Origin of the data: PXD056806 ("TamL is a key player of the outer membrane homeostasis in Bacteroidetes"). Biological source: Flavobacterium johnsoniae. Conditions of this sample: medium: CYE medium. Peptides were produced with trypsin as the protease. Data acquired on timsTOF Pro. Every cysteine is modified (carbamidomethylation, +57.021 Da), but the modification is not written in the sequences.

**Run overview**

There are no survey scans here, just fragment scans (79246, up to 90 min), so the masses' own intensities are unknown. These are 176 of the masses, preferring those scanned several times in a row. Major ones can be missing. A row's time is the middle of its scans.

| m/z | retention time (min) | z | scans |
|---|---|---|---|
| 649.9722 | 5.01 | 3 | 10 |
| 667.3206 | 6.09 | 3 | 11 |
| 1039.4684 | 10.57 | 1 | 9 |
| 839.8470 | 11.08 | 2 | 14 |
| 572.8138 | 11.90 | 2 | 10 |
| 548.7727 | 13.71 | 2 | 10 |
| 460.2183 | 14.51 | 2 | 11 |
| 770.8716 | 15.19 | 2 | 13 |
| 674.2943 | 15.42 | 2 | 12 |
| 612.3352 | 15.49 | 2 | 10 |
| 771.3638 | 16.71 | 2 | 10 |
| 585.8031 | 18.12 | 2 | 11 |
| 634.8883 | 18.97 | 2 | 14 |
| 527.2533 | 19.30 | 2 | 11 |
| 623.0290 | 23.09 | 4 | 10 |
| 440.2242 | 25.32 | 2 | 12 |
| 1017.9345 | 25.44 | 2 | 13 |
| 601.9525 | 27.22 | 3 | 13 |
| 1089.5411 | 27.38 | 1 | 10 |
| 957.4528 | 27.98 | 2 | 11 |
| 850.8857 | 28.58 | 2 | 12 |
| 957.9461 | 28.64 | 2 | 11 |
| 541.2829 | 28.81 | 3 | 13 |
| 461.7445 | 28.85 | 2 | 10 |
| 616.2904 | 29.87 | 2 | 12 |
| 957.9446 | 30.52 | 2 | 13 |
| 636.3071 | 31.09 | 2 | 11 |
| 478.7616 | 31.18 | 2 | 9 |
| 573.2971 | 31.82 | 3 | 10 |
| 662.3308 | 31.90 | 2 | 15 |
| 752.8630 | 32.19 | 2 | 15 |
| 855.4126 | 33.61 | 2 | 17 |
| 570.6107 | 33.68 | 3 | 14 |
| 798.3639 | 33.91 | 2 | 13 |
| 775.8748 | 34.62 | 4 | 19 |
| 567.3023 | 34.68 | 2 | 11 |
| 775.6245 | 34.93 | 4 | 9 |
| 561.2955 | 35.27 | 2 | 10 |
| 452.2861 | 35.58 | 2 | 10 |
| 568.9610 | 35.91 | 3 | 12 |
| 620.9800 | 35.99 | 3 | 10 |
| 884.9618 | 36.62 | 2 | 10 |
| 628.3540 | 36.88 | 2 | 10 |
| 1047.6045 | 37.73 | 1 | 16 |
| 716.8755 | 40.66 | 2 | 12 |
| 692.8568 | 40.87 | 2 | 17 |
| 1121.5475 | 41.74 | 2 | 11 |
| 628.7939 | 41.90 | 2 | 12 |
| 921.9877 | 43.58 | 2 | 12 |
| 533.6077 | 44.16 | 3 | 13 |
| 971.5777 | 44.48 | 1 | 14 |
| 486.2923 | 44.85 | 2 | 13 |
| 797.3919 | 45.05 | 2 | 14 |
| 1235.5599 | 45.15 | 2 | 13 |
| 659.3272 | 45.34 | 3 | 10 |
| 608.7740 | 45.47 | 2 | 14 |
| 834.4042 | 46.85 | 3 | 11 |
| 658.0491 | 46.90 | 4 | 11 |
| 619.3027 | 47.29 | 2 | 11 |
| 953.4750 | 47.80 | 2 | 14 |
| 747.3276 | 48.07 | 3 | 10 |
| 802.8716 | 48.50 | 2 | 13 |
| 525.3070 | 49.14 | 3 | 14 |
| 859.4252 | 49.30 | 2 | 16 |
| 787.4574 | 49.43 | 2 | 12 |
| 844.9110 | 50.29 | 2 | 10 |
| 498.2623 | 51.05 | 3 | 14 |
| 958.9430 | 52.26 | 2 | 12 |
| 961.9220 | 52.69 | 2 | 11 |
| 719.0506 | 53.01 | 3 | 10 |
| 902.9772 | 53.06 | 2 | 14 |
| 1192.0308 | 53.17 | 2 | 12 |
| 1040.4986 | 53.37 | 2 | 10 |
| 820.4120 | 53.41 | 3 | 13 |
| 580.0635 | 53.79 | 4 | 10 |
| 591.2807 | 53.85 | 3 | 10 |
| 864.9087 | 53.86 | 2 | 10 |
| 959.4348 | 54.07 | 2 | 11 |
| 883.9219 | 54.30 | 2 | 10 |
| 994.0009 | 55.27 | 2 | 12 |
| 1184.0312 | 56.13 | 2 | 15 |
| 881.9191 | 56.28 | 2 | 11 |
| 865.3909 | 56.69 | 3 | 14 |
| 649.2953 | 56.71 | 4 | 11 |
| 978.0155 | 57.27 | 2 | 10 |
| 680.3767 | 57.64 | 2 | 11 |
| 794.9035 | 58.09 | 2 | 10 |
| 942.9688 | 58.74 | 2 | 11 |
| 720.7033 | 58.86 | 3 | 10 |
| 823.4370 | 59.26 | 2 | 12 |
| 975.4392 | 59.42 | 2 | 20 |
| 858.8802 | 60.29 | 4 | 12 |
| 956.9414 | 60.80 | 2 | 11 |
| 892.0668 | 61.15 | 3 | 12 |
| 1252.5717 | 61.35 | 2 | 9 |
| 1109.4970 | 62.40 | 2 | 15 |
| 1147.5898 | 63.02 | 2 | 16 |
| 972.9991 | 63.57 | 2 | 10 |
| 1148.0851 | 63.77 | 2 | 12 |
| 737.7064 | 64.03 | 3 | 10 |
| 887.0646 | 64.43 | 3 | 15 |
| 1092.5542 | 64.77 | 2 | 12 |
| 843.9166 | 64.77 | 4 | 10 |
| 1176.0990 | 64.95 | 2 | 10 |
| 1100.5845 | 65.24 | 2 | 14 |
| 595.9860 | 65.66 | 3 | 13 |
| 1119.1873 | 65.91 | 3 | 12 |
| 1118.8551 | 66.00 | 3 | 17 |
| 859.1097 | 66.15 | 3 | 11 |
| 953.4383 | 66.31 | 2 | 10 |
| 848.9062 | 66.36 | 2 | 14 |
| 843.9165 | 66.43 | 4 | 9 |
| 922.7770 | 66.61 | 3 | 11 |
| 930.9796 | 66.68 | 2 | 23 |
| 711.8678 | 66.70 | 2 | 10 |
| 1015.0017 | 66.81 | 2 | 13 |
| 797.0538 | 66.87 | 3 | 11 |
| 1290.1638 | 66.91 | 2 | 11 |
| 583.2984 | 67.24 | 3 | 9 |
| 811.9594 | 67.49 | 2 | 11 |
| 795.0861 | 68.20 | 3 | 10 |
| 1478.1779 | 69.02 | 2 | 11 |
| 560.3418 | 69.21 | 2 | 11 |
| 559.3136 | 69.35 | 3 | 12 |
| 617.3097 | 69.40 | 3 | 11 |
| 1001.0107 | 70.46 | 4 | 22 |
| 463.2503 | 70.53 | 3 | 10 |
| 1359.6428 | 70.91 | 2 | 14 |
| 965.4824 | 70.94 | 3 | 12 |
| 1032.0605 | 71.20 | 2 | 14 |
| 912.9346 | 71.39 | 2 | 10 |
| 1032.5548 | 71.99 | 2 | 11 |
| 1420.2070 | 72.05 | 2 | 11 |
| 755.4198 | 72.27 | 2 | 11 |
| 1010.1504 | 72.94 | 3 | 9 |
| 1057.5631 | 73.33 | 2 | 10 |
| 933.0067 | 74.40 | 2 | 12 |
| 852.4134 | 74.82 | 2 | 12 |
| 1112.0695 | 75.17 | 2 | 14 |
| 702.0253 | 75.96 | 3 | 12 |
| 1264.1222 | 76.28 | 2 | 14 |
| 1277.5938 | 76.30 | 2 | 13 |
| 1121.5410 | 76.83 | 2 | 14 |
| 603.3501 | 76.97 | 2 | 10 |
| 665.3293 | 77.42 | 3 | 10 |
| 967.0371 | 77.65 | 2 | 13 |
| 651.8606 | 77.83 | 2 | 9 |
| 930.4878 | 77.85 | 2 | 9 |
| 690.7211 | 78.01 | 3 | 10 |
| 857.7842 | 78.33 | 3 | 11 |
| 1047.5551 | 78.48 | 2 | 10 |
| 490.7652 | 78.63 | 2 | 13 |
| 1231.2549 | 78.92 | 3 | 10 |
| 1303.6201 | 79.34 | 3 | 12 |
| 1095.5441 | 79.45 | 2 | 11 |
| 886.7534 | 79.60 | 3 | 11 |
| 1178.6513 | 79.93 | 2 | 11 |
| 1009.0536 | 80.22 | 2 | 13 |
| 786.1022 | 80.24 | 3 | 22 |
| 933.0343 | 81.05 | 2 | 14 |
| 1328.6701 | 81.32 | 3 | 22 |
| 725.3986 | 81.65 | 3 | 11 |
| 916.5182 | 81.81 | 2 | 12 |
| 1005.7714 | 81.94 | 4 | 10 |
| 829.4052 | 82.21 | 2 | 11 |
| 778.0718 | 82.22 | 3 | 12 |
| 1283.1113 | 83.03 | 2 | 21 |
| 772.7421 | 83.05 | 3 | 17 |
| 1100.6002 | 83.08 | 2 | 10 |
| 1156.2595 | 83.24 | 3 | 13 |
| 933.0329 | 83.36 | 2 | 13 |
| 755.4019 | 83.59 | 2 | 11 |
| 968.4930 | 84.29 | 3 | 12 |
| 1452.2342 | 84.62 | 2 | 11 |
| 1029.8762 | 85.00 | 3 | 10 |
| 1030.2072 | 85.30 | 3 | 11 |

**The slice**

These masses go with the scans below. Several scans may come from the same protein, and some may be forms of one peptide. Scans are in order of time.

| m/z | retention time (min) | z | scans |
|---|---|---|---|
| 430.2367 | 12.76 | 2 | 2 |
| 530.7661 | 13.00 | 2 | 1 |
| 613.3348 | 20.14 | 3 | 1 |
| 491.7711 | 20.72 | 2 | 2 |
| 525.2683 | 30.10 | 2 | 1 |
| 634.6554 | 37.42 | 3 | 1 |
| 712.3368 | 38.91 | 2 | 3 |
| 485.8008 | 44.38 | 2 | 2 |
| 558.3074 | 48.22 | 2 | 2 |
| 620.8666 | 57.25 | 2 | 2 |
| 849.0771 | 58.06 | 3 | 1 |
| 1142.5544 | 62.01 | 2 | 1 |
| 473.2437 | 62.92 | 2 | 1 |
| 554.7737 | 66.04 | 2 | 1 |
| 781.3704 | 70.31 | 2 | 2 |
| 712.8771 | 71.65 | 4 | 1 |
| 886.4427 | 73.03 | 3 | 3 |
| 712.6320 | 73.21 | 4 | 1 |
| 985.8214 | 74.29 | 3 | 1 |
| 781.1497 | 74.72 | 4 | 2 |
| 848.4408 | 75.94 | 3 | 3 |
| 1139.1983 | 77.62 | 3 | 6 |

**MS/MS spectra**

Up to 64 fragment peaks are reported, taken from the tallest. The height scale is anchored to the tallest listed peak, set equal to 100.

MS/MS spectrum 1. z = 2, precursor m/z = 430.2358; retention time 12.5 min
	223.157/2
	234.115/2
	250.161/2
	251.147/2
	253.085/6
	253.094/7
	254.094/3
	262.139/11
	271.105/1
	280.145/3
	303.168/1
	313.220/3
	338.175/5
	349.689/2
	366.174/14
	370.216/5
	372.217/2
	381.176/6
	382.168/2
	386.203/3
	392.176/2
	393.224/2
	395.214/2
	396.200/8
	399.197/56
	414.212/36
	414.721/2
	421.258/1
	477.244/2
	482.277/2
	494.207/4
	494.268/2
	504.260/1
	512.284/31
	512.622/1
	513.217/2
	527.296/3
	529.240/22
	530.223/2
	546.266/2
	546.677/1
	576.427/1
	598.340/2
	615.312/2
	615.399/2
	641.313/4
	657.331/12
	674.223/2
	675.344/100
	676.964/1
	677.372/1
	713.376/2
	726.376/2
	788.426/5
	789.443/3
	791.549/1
Peptide call: AIYLHDK
P(correct): 0.99
Source protein: T9SS type A sorting domain-containing protein (Fjoh_3108, A5FF99)
Ions assigned: 253.094: int HD | 262.139: y2 | 338.175: y5(2+) | 366.174: int LHD | 382.168: y3-17 | 386.203: y6-17(2+) | 399.197: y3 | 414.212: int YLH | 494.268: y4-18 | 512.284: y4 | 527.296: int IYLH | 529.240: int YLHD | 598.340: b5 | 657.331: y5-18 | 675.344: y5 | 713.376: b6 | 788.426: y6

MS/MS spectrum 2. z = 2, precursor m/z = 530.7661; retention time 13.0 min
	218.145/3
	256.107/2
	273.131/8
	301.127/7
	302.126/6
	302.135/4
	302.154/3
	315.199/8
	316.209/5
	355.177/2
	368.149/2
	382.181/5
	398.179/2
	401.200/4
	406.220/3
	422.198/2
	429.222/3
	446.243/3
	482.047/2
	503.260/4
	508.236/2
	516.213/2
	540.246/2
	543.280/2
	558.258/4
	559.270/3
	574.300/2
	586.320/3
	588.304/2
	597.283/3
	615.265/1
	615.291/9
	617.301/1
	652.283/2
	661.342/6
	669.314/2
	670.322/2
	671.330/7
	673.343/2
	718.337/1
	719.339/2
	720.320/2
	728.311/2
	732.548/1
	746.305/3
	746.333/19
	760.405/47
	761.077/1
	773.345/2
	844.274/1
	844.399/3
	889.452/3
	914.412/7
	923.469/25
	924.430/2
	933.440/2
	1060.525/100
Peptide call: HYVSAGMPAK
P(correct): 0.99
Source protein: Fused isobutyryl-CoA mutase (icmF, A5FHG1)
Ions assigned: 273.131: a2 | 301.127: b2 | 315.199: y3 | 382.181: b3-18 | 422.198: b8(2+) | 429.222: y4-17 | 446.243: y4 | 503.260: y5 | 540.246: b5-18 | 558.258: b5 | 574.300: y6 | 597.283: b6-18 | 615.291: b6 | 661.342: y7 | 718.337: a7 | 728.311: b7-18 | 746.333: b7 | 760.405: y8 | 914.412: b9 | 923.469: y9 | 1060.525: p

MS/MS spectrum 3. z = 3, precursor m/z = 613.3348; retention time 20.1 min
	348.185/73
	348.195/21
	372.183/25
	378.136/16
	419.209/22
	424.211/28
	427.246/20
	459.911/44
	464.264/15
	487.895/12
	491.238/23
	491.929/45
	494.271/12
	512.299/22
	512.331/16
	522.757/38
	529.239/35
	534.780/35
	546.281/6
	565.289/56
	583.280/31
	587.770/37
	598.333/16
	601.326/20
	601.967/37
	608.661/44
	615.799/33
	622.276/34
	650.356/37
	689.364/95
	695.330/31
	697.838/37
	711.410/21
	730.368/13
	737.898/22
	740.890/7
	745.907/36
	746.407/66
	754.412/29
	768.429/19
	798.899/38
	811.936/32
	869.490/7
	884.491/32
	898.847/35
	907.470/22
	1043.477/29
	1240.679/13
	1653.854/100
Against scan 1, this peptide measures about 978.53 Da heavier. Recurring here: that scan's b5. Shifted by that mass: scan 1's y2 to 1240.679 (y11 here), y5 to 1653.854 (y14 here).
Peptide call: AIYLHDKQTGTVHNLK
P(correct): 0.90
Source protein: T9SS type A sorting domain-containing protein (Fjoh_3108, A5FF99)
Ions assigned: 348.185: b6-18(2+) | 348.195: b3 | 464.264: int VHNL | 494.271: y4-17 | 529.239: int YLHD | 598.333: b5 | 689.364: y12(2+) | 711.410: y6 | 745.907: y13(2+) | 768.429: y7 | 869.490: y8 | 1240.679: y11 | 1653.854: y14

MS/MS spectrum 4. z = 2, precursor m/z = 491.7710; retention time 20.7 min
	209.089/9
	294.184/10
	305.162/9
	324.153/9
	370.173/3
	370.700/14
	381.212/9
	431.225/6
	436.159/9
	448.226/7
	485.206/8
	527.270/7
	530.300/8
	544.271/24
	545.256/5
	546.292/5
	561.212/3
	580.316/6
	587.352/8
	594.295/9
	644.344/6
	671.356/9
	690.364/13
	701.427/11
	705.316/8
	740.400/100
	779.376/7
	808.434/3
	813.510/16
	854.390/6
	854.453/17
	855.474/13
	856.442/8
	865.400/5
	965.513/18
Peptide call: KNPVYSFK
P(correct): 0.99
Source protein: Fused isobutyryl-CoA mutase (icmF, A5FHG1)
Ions assigned: 294.184: y2 | 370.700: y6(2+) | 381.212: y3 | 544.271: y4 | 594.295: int PVYSF | 671.356: b6-18 | 740.400: y6 | 854.453: y7

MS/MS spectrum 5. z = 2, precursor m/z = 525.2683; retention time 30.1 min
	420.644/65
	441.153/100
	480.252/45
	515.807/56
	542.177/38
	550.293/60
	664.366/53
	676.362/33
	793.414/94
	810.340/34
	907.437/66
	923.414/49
Peptide call: AANELAFQ[+0.9840]GK
P(correct): 0.80
Source protein: NADH dehydrogenase subunit L (nuoL, A5FKJ6), if the peptide is right
Ions assigned: 480.252: y4 | 664.366: y6 | 793.414: y7 | 907.437: y8

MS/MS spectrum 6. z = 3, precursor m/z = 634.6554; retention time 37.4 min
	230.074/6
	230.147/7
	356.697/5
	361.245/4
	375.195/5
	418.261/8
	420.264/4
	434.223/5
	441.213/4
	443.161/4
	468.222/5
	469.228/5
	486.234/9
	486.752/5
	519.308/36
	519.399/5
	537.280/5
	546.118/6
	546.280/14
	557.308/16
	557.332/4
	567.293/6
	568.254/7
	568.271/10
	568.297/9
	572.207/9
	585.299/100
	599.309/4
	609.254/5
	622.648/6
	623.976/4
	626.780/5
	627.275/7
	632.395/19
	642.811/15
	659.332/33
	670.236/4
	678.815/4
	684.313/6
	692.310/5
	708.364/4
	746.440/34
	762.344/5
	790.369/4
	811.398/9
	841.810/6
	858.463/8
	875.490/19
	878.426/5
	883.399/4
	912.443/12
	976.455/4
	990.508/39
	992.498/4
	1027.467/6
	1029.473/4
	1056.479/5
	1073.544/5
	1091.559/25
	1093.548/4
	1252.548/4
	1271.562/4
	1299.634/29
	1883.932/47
Peptide call: KQDNVPETDENITGLTK
P(correct): 0.99
Source protein: NADH dehydrogenase subunit L (nuoL, A5FKJ6)
Ions assigned: 230.147: y2-18 | 361.245: y3 | 418.261: y4 | 468.222: b4-18 | 486.234: b4 | 486.752: y9-18(2+) | 519.308: y5 | 537.280: y10-18(2+) | 546.280: y10(2+) | 557.308: a5 | 567.293: b5-18 | 568.271: b5-17 | 585.299: b5 | 626.780: b11-18(2+) | 627.275: b11-17(2+) | 632.395: y6 | 659.332: y12(2+) | 692.310: b12(2+) | 746.440: y7 | 762.344: b14-18(2+) | 811.398: b7 | 858.463: y8-17 | 875.490: y8 | 878.426: b16(2+) | 912.443: b8 | 990.508: y9 | 1027.467: b9 | 1073.544: y10-18 | 1091.559: y10 | 1252.548: b11-18 | 1299.634: y12-18

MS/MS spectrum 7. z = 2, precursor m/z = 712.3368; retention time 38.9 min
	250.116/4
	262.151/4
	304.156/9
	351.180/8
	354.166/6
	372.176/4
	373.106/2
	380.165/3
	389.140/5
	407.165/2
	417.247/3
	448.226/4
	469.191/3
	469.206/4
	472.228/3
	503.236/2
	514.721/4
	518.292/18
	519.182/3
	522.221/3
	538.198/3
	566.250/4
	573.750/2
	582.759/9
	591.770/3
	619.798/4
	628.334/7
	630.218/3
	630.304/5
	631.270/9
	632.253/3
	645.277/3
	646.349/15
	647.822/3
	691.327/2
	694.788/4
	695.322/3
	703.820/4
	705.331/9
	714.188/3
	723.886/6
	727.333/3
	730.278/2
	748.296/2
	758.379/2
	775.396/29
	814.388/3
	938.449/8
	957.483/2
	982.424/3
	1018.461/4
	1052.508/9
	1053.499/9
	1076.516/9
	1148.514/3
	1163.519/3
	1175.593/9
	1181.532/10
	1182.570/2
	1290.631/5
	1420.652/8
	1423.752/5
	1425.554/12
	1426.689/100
Peptide call: EIENYEQTLER
P(correct): 0.99
Source protein: Uncharacterized protein (Fjoh_1903, A5FIM8)
Ions assigned: 304.156: y2 | 354.166: b3-18 | 372.176: b3 | 417.247: y3 | 469.191: b4-17 | 518.292: y4 | 522.221: int YEQT | 582.759: y9-17(2+) | 628.334: y5-18 | 631.270: b5-18 | 632.253: b5-17 | 646.349: y5 | 647.822: y10(2+) | 703.820: p-17(2+) | 758.379: y6-17 | 775.396: y6 | 938.449: y7 | 1052.508: y8 | 1163.519: y9-18 | 1181.532: y9

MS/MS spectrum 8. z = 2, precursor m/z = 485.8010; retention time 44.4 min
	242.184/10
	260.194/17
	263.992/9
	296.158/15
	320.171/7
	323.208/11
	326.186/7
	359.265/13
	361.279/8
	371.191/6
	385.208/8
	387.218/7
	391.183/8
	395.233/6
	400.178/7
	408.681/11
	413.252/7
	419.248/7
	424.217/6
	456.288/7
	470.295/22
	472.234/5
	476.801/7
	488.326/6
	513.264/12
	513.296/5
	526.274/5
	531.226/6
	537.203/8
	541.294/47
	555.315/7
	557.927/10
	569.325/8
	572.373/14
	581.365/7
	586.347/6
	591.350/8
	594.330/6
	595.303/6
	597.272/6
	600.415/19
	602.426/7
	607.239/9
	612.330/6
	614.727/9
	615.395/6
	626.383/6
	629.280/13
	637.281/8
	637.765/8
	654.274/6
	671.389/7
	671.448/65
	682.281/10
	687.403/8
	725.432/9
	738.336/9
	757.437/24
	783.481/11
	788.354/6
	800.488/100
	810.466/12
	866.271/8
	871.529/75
Peptide call: VAEAIQVLK
P(correct): 0.99
Source protein: Fused isobutyryl-CoA mutase (icmF, A5FHG1)
Ions assigned: 242.184: y2-18 | 260.194: y2 | 359.265: y3 | 371.191: b4 | 385.208: int AEAI | 470.295: y4-17 | 476.801: p-18(2+) | 594.330: b6-18 | 595.303: b6-17 | 600.415: y5 | 612.330: b6 | 671.448: y6 | 800.488: y7 | 871.529: y8

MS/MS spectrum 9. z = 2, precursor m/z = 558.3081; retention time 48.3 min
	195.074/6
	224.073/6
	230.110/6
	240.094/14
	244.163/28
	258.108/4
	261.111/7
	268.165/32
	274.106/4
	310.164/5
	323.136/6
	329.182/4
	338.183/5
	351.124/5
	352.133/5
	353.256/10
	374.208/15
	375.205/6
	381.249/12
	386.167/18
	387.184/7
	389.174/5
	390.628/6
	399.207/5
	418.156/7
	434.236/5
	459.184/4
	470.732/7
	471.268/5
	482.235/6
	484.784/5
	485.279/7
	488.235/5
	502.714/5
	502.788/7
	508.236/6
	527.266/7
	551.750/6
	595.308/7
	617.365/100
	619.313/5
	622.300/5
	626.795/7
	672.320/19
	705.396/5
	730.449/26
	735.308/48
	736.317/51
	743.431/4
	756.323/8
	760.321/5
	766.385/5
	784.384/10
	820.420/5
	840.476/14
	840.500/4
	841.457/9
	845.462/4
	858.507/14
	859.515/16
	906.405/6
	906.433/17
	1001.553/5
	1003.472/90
Peptide call: EQQIPYIPK
P(correct): 0.98
Source protein: Fused isobutyryl-CoA mutase (icmF, A5FHG1)
Ions assigned: 230.110: a2 | 240.094: b2-18 | 244.163: y2 | 258.108: b2 | 374.208: int IPY | 386.167: b3 | 617.365: y5 | 730.449: y6 | 858.507: y7 | 859.515: y7 M+1
Probably mixed in: LPGIPM[+15.9949]DETK [z=2] - 268.165: b3 | 381.249: b4 | 736.317: y6 | 1003.472: y9

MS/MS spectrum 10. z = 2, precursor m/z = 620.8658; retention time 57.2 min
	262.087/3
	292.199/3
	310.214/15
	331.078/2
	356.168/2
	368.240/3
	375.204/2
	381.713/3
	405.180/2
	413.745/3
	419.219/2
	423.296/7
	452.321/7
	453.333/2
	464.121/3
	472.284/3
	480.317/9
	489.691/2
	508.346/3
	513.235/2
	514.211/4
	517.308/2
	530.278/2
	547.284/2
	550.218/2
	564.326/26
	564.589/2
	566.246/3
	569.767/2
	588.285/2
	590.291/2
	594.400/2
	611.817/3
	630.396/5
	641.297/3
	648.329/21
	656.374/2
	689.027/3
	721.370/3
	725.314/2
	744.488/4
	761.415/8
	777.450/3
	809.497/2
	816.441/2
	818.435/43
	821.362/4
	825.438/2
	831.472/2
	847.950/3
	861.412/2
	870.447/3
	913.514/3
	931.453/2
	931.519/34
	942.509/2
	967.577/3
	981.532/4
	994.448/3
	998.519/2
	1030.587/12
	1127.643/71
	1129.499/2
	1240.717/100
Peptide call: IPVLGITGTGGAGK
P(correct): 0.99
Source protein: Fused isobutyryl-CoA mutase (icmF, A5FHG1)
Ions assigned: 292.199: b3-18 | 310.214: b3 | 423.296: b4 | 452.321: a5 | 480.317: b5 | 547.284: y7 | 564.326: y13(2+) | 648.329: y8 | 761.415: y9 | 818.435: y10 | 913.514: y11-18 | 931.519: y11 | 1030.587: y12 | 1127.643: y13 | 1240.717: p

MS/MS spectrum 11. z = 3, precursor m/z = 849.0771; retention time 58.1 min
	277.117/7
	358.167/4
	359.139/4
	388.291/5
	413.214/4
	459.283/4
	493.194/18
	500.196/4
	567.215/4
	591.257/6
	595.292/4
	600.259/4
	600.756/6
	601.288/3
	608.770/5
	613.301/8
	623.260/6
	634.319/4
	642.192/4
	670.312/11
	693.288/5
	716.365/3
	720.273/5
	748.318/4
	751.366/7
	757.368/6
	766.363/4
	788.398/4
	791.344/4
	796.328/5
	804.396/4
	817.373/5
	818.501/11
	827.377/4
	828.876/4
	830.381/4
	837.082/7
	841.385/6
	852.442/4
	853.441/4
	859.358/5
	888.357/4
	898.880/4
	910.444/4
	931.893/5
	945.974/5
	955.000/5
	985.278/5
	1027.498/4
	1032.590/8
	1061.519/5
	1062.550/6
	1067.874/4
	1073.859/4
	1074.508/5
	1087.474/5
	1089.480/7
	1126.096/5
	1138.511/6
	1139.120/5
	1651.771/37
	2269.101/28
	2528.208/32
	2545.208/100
Peptide call: EFFSEAMKNDQGEDVSTLEIKK
P(correct): 0.90
Source protein: RNA polymerase, sigma 54 subunit, RpoN/SigL (SAMN05444388_111105, A0A1M5TF68)
Ions assigned: 277.117: b2 | 388.291: y3 | 459.283: y8(2+) | 600.259: b10(2+) | 693.288: b6-18 | 748.318: b13-18(2+) | 788.398: y14(2+) | 818.501: y7 | 852.442: y15(2+) | 898.880: b16-18(2+) | 1032.590: y9 | 1061.519: y19(2+) | 2269.101: y20 | 2545.208: p

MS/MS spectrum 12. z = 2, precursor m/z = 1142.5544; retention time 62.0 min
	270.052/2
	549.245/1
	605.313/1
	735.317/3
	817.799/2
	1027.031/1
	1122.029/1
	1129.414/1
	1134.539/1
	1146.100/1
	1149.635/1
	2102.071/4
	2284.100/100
Peptide call: ACLFLGSGSVIHGLHGEQDMR
P(correct): 0.60
Source protein: NADH dehydrogenase subunit L (nuoL, A5FKJ6), if the peptide is right
Ions assigned: 549.245: y4 | 605.313: b5 | 735.317: y6 | 1027.031: y19(2+) | 2284.100: p

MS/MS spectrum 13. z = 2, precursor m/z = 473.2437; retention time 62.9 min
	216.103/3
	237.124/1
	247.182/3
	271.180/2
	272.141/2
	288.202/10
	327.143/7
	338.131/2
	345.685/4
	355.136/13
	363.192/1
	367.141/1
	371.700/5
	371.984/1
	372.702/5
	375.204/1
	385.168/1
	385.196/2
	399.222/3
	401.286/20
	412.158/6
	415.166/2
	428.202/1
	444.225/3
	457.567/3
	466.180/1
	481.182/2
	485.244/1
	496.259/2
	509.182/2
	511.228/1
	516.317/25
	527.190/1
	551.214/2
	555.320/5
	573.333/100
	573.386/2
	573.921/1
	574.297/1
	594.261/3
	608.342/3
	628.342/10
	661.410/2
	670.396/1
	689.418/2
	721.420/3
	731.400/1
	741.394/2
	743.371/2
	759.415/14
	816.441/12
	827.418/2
Peptide call: EGWGDILR
P(correct): 0.99
Source protein: Fused isobutyryl-CoA mutase (icmF, A5FHG1)
Ions assigned: 271.180: y2-17 | 288.202: y2 | 355.136: b3-18 | 371.700: y6-17(2+) | 399.222: int GDIL | 401.286: y3 | 412.158: b4-18 | 516.317: y4 | 527.190: b5-18 | 555.320: y5-18 | 573.333: y5 | 741.394: y6-18 | 759.415: y6 | 816.441: y7

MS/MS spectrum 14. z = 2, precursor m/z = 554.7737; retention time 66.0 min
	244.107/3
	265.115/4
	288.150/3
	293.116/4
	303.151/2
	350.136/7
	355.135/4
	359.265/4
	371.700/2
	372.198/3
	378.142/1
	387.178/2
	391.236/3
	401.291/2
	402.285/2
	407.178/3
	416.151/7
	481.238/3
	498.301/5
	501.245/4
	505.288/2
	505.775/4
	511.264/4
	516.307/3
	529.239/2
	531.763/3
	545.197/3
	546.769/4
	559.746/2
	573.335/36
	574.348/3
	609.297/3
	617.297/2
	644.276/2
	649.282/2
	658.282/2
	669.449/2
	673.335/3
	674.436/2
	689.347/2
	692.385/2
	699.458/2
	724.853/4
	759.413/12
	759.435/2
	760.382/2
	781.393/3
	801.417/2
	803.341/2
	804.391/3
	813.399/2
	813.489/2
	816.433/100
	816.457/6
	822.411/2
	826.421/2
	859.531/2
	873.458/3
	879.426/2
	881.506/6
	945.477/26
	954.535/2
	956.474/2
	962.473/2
Against scan 13, the neutral mass is about 163.06 Da heavier. Recurring here: that scan's y3, y4, y5, y6 and y7.
Peptide call: YEGWGDILR
P(correct): 0.99
Source protein: Fused isobutyryl-CoA mutase (icmF, A5FHG1)
Ions assigned: 244.107: int GW | 265.115: a2 | 293.116: b2 | 350.136: b3 | 371.700: y6-17(2+) | 401.291: y3 | 498.301: y4-18 | 516.307: y4 | 573.335: y5 | 759.413: y6 | 803.341: b7-18 | 816.433: y7 | 945.477: y8

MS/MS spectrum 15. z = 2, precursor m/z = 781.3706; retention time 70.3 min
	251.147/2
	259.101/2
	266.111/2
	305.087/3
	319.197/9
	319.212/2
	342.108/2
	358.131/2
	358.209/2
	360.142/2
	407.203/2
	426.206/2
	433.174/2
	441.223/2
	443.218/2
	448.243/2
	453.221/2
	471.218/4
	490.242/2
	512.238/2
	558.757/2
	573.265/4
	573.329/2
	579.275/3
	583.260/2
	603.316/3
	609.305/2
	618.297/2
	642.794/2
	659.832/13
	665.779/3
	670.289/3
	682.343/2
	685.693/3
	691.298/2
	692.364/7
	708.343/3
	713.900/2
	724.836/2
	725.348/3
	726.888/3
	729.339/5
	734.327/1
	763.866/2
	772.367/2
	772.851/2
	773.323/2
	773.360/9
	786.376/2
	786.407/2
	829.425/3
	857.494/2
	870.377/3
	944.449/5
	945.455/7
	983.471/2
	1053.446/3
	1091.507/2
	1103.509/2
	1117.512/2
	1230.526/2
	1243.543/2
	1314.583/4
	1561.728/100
Peptide call: NENLFDHLMEATK
P(correct): 0.99
Source protein: Fused isobutyryl-CoA mutase (icmF, A5FHG1)
Ions assigned: 319.197: y3 | 358.131: b3 | 433.174: int MEAT | 448.243: y4 | 471.218: b4 | 579.275: y5 | 618.297: b5 | 659.832: y11(2+) | 692.364: y6 | 772.367: p-18(2+) | 772.851: p-17(2+) | 829.425: y7 | 870.377: b7 | 944.449: y8 | 983.471: b8 | 1091.507: y9 | 1243.543: b10 | 1314.583: b11 | 1561.728: p

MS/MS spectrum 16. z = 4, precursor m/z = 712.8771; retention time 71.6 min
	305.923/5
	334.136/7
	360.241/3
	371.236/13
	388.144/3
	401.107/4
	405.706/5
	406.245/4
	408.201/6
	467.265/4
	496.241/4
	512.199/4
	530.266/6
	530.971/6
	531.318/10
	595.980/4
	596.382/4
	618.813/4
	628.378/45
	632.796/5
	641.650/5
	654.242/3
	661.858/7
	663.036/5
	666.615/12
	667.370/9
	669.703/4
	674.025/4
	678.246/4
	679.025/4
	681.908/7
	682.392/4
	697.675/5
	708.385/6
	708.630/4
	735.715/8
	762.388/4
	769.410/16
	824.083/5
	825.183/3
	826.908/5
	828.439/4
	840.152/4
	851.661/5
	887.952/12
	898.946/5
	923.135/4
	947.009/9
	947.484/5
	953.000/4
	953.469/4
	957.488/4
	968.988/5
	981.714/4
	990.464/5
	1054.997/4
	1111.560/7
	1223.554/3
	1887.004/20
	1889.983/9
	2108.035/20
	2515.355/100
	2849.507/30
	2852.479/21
Peptide call: ADFPIGDKLN[+0.9840]GEIDHIENKIPTAIAR
P(correct): 0.45
Other candidates: ADFPIGDKLNGEIDHIEN[+0.9840]KIPTAIAR - 0.35
Source protein: Fused isobutyryl-CoA mutase (icmF, A5FHG1), if the peptide is right
Ions assigned (first sequence): 334.136: b3 | 371.236: y7(2+) | 530.971: y14(3+) | 531.318: y5 | 628.378: y6 | 681.908: y12(2+) | 708.385: p-18(4+) | 708.630: p-17(4+) | 957.488: b9 | 990.464: b18(2+) | 1111.560: b11-18 | 2108.035: b19 | 2515.355: y23

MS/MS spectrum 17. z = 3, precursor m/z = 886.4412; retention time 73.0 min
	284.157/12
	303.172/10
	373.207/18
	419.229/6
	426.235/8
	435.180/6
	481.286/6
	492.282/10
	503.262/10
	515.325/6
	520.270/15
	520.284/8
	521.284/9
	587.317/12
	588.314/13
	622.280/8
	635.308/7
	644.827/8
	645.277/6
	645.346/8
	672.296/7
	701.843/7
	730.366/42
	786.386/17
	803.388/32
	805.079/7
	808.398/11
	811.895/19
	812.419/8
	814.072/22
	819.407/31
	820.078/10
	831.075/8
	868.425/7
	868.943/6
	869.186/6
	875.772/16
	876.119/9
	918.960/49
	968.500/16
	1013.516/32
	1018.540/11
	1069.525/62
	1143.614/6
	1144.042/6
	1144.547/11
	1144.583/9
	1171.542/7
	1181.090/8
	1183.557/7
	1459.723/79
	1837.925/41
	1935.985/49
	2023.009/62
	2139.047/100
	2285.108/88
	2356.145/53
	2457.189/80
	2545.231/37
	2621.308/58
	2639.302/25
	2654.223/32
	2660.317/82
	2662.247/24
Peptide call: LSTAFDSVTLYGNDPDLRPDIYGK
P(correct): 0.99
Source protein: Fused isobutyryl-CoA mutase (icmF, A5FHG1)
Ions assigned: 284.157: b3-18 | 373.207: b4 | 481.286: y8(2+) | 492.282: a5 | 520.270: b5 | 587.317: y10(2+) | 635.308: b6 | 644.827: y11(2+) | 701.843: y12(2+) | 730.366: y13(2+) | 803.388: b8-18 | 811.895: y14(2+) | 868.425: y15(2+) | 918.960: y16(2+) | 968.500: y17(2+) | 1069.525: y19(2+) | 1459.723: y13 | 1935.985: y17 | 2023.009: y18 | 2285.108: y20 | 2356.145: y21 | 2457.189: y22

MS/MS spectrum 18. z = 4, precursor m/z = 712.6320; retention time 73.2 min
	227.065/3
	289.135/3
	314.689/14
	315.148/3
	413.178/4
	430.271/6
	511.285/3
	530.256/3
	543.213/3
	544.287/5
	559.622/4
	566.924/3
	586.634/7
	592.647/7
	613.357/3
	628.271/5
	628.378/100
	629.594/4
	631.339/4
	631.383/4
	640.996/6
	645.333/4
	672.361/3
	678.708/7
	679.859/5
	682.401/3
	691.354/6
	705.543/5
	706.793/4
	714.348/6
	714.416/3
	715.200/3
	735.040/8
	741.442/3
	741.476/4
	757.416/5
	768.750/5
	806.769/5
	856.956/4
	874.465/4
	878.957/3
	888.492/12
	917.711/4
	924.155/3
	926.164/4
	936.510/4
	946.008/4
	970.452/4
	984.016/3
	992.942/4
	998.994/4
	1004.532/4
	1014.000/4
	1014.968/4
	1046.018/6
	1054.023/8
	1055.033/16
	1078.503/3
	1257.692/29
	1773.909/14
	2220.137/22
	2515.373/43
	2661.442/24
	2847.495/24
Peptide call: ADFPIGDKLNGEIDHIENKIPTAIAR
P(correct): 0.90
Source protein: Fused isobutyryl-CoA mutase (icmF, A5FHG1)
Ions assigned: 314.689: y6(2+) | 413.178: b4-18 | 430.271: y4 | 511.285: int PIGDK | 544.287: b5 | 628.378: y6 | 768.750: y21(3+) | 926.164: y25(3+) | 946.008: y17(2+) | 1054.023: b19(2+) | 1257.692: y23(2+) | 2220.137: b20 | 2661.442: y24 | 2847.495: p

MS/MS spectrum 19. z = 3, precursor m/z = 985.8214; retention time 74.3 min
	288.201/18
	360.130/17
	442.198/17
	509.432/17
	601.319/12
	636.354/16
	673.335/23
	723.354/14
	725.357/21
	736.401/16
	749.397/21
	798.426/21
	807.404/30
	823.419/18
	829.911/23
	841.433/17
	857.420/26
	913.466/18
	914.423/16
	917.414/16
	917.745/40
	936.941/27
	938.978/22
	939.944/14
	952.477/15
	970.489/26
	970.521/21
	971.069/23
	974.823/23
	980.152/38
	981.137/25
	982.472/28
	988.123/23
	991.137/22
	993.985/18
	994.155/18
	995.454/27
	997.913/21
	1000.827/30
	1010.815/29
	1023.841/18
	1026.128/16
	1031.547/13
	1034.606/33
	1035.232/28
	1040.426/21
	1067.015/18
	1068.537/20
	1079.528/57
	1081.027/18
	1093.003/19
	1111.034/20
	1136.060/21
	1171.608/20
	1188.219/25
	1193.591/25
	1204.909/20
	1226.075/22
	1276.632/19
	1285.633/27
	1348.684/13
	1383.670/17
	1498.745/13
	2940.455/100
Peptide call: GTVQADILKEDQAQNTCIFSTEFALR
P(correct): 0.90
Source protein: Fused isobutyryl-CoA mutase (icmF, A5FHG1)
Ions assigned: 288.201: y2 | 736.401: y6 | 798.426: b8 | 823.419: y7 | 936.941: b17(2+) | 952.477: y8-18 | 970.489: y8 | 980.152: p-17(3+) | 1067.015: b19(2+) | 1079.528: y18(2+) | 1136.060: y19(2+) | 1276.632: y22-18(2+) | 1285.633: y22(2+)

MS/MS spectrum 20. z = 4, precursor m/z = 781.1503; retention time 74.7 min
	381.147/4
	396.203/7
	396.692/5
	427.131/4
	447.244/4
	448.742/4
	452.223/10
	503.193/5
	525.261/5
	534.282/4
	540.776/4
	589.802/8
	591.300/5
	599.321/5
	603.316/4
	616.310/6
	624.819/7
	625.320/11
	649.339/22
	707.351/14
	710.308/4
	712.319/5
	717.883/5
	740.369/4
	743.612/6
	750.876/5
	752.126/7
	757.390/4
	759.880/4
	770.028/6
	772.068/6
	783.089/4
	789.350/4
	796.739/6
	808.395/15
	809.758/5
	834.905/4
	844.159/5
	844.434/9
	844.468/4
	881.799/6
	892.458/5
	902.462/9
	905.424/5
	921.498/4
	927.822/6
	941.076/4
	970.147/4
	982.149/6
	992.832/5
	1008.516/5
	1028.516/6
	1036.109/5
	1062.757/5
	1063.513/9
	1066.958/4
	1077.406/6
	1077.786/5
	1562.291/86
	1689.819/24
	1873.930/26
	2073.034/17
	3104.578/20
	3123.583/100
Peptide call: VNEHLNTLQQAAIKNENLFDHLMEATK
P(correct): 0.90
Source protein: Fused isobutyryl-CoA mutase (icmF, A5FHG1)
Ions assigned: 381.147: int NEH | 616.310: b11-17(2+) | 624.819: b11(2+) | 625.320: y16(3+) | 707.351: b6 | 772.068: y20(3+) | 808.395: b7 | 902.462: b16(2+) | 970.147: y25(3+) | 1028.516: y18-17(2+) | 1689.819: y14 | 1873.930: y16 | 2073.034: y18

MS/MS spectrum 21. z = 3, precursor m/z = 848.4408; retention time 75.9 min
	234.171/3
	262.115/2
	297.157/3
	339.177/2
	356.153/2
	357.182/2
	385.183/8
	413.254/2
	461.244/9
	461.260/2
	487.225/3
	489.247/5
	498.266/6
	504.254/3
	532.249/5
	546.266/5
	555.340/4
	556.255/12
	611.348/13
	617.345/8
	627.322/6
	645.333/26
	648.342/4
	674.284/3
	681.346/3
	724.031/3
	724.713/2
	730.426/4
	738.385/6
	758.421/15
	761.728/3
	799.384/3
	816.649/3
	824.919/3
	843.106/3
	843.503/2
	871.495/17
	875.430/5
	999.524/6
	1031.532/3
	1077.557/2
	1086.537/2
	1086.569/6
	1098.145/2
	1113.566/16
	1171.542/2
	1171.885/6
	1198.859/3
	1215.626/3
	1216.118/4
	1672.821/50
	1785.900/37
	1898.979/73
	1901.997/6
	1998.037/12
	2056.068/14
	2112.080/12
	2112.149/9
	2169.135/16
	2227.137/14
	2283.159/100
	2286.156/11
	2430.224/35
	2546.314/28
Peptide call: IFGGGGGVILPSEIEELHEYGITR
P(correct): 0.99
Source protein: Fused isobutyryl-CoA mutase (icmF, A5FHG1)
Ions assigned: 489.247: b6 | 546.266: b7 | 627.322: b8-18 | 645.333: b8 | 730.426: a9 | 738.385: y6 | 758.421: b9 | 761.728: y22(3+) | 843.503: a10 | 871.495: b10 | 875.430: y7 | 999.524: y17(2+) | 1113.566: y21(2+) | 1215.626: y23(2+) | 1216.118: y23(2+) M+1 | 1672.821: y14 | 1785.900: y15 | 1898.979: y16 | 1998.037: y17 | 2112.080: y19 | 2169.135: y20 | 2283.159: y22 | 2430.224: y23

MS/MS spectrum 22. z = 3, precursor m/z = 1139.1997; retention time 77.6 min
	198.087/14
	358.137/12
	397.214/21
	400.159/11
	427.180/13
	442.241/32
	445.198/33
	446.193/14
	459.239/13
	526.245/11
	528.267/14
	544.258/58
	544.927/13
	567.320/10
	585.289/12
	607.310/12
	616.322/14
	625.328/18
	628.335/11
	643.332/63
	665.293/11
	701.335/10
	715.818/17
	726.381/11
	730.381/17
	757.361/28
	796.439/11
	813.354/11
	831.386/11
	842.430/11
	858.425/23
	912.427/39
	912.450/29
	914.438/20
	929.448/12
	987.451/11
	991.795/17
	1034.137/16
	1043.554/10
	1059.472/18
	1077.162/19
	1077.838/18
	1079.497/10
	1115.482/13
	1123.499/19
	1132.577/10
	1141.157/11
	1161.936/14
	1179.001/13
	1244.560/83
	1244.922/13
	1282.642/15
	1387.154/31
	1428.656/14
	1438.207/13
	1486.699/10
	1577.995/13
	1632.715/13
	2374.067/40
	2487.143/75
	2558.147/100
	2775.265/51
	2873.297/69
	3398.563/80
Peptide call: SVEEVVNTAIQEDANAIAMTSYQGGHNEYFK
P(correct): 0.90
Source protein: Fused isobutyryl-CoA mutase (icmF, A5FHG1)
Ions assigned: 427.180: b4-18 | 445.198: b4 | 526.245: b5-18 | 544.258: b5 | 625.328: b6-18 | 643.332: b6 | 665.293: y11(2+) | 715.818: y12(2+) | 757.361: b7 | 858.425: b8 | 912.427: b9-17 | 929.448: b9 | 1077.162: y29(3+) | 1079.497: y9 | 1123.499: y20(2+) | 1179.001: y21-17(2+) | 1387.154: y25(2+) | 1632.715: y14 | 2374.067: y21 | 2487.143: y22 | 2558.147: y23

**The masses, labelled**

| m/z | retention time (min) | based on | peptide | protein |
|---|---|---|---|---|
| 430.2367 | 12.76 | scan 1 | AIYLHDK | T9SS type A sorting domain-containing protein (A5FF99) |
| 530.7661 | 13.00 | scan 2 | HYVSAGMPAK | icmF |
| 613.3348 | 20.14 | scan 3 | AIYLHDKQTGTVHNLK | T9SS type A sorting domain-containing protein (A5FF99) |
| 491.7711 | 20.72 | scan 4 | KNPVYSFK | icmF |
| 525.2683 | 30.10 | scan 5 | AANELAFQ[+0.9840]GK (uncertain) | nuoL, if the peptide is right |
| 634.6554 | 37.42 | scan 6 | KQDNVPETDENITGLTK | nuoL |
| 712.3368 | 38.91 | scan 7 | EIENYEQTLER | Uncharacterized protein (A5FIM8) |
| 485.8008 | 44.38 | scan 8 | VAEAIQVLK | icmF |
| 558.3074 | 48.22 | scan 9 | EQQIPYIPK | icmF |
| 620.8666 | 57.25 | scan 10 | IPVLGITGTGGAGK | icmF |
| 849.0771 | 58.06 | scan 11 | EFFSEAMKNDQGEDVSTLEIKK | RNA polymerase, sigma 54 subunit, RpoN/SigL (A0A1M5TF68) |
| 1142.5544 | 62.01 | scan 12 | ACLFLGSGSVIHGLHGEQDMR (uncertain) | nuoL, if the peptide is right |
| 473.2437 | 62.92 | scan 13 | EGWGDILR | icmF |
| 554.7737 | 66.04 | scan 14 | YEGWGDILR | icmF |
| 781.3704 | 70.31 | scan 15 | NENLFDHLMEATK | icmF |
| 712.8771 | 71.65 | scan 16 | ADFPIGDKLN[+0.9840]GEIDHIENKIPTAIAR (only a guess) | icmF, if the peptide is right |
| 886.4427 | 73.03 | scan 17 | LSTAFDSVTLYGNDPDLRPDIYGK | icmF |
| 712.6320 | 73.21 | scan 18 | ADFPIGDKLNGEIDHIENKIPTAIAR | icmF |
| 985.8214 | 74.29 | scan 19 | GTVQADILKEDQAQNTCIFSTEFALR | icmF |
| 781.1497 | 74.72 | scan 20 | VNEHLNTLQQAAIKNENLFDHLMEATK | icmF |
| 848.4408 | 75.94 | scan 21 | IFGGGGGVILPSEIEELHEYGITR | icmF |
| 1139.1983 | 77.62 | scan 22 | SVEEVVNTAIQEDANAIAMTSYQGGHNEYFK | icmF |

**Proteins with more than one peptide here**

- Scans 1 and 3: 2 peptides of T9SS type A sorting domain-containing protein (Fjoh_3108, A5FF99). These scans cover residues 152-167 of its 278 residues.
- Scans 2, 4, 8, 9, 10, 13, 14, 15, 17, 18, 19, 20, 21 and 22: 14 peptides of Fused isobutyryl-CoA mutase (icmF, A5FHG1). These scans cover residues 2-10, 51-81, 97-120, 143-168, 196-209, 278-286, 533-540, 568-576, 621-630, 632-655, 782-807 and 1098-1124 of its 1146 residues. Scan 16 may belong here too.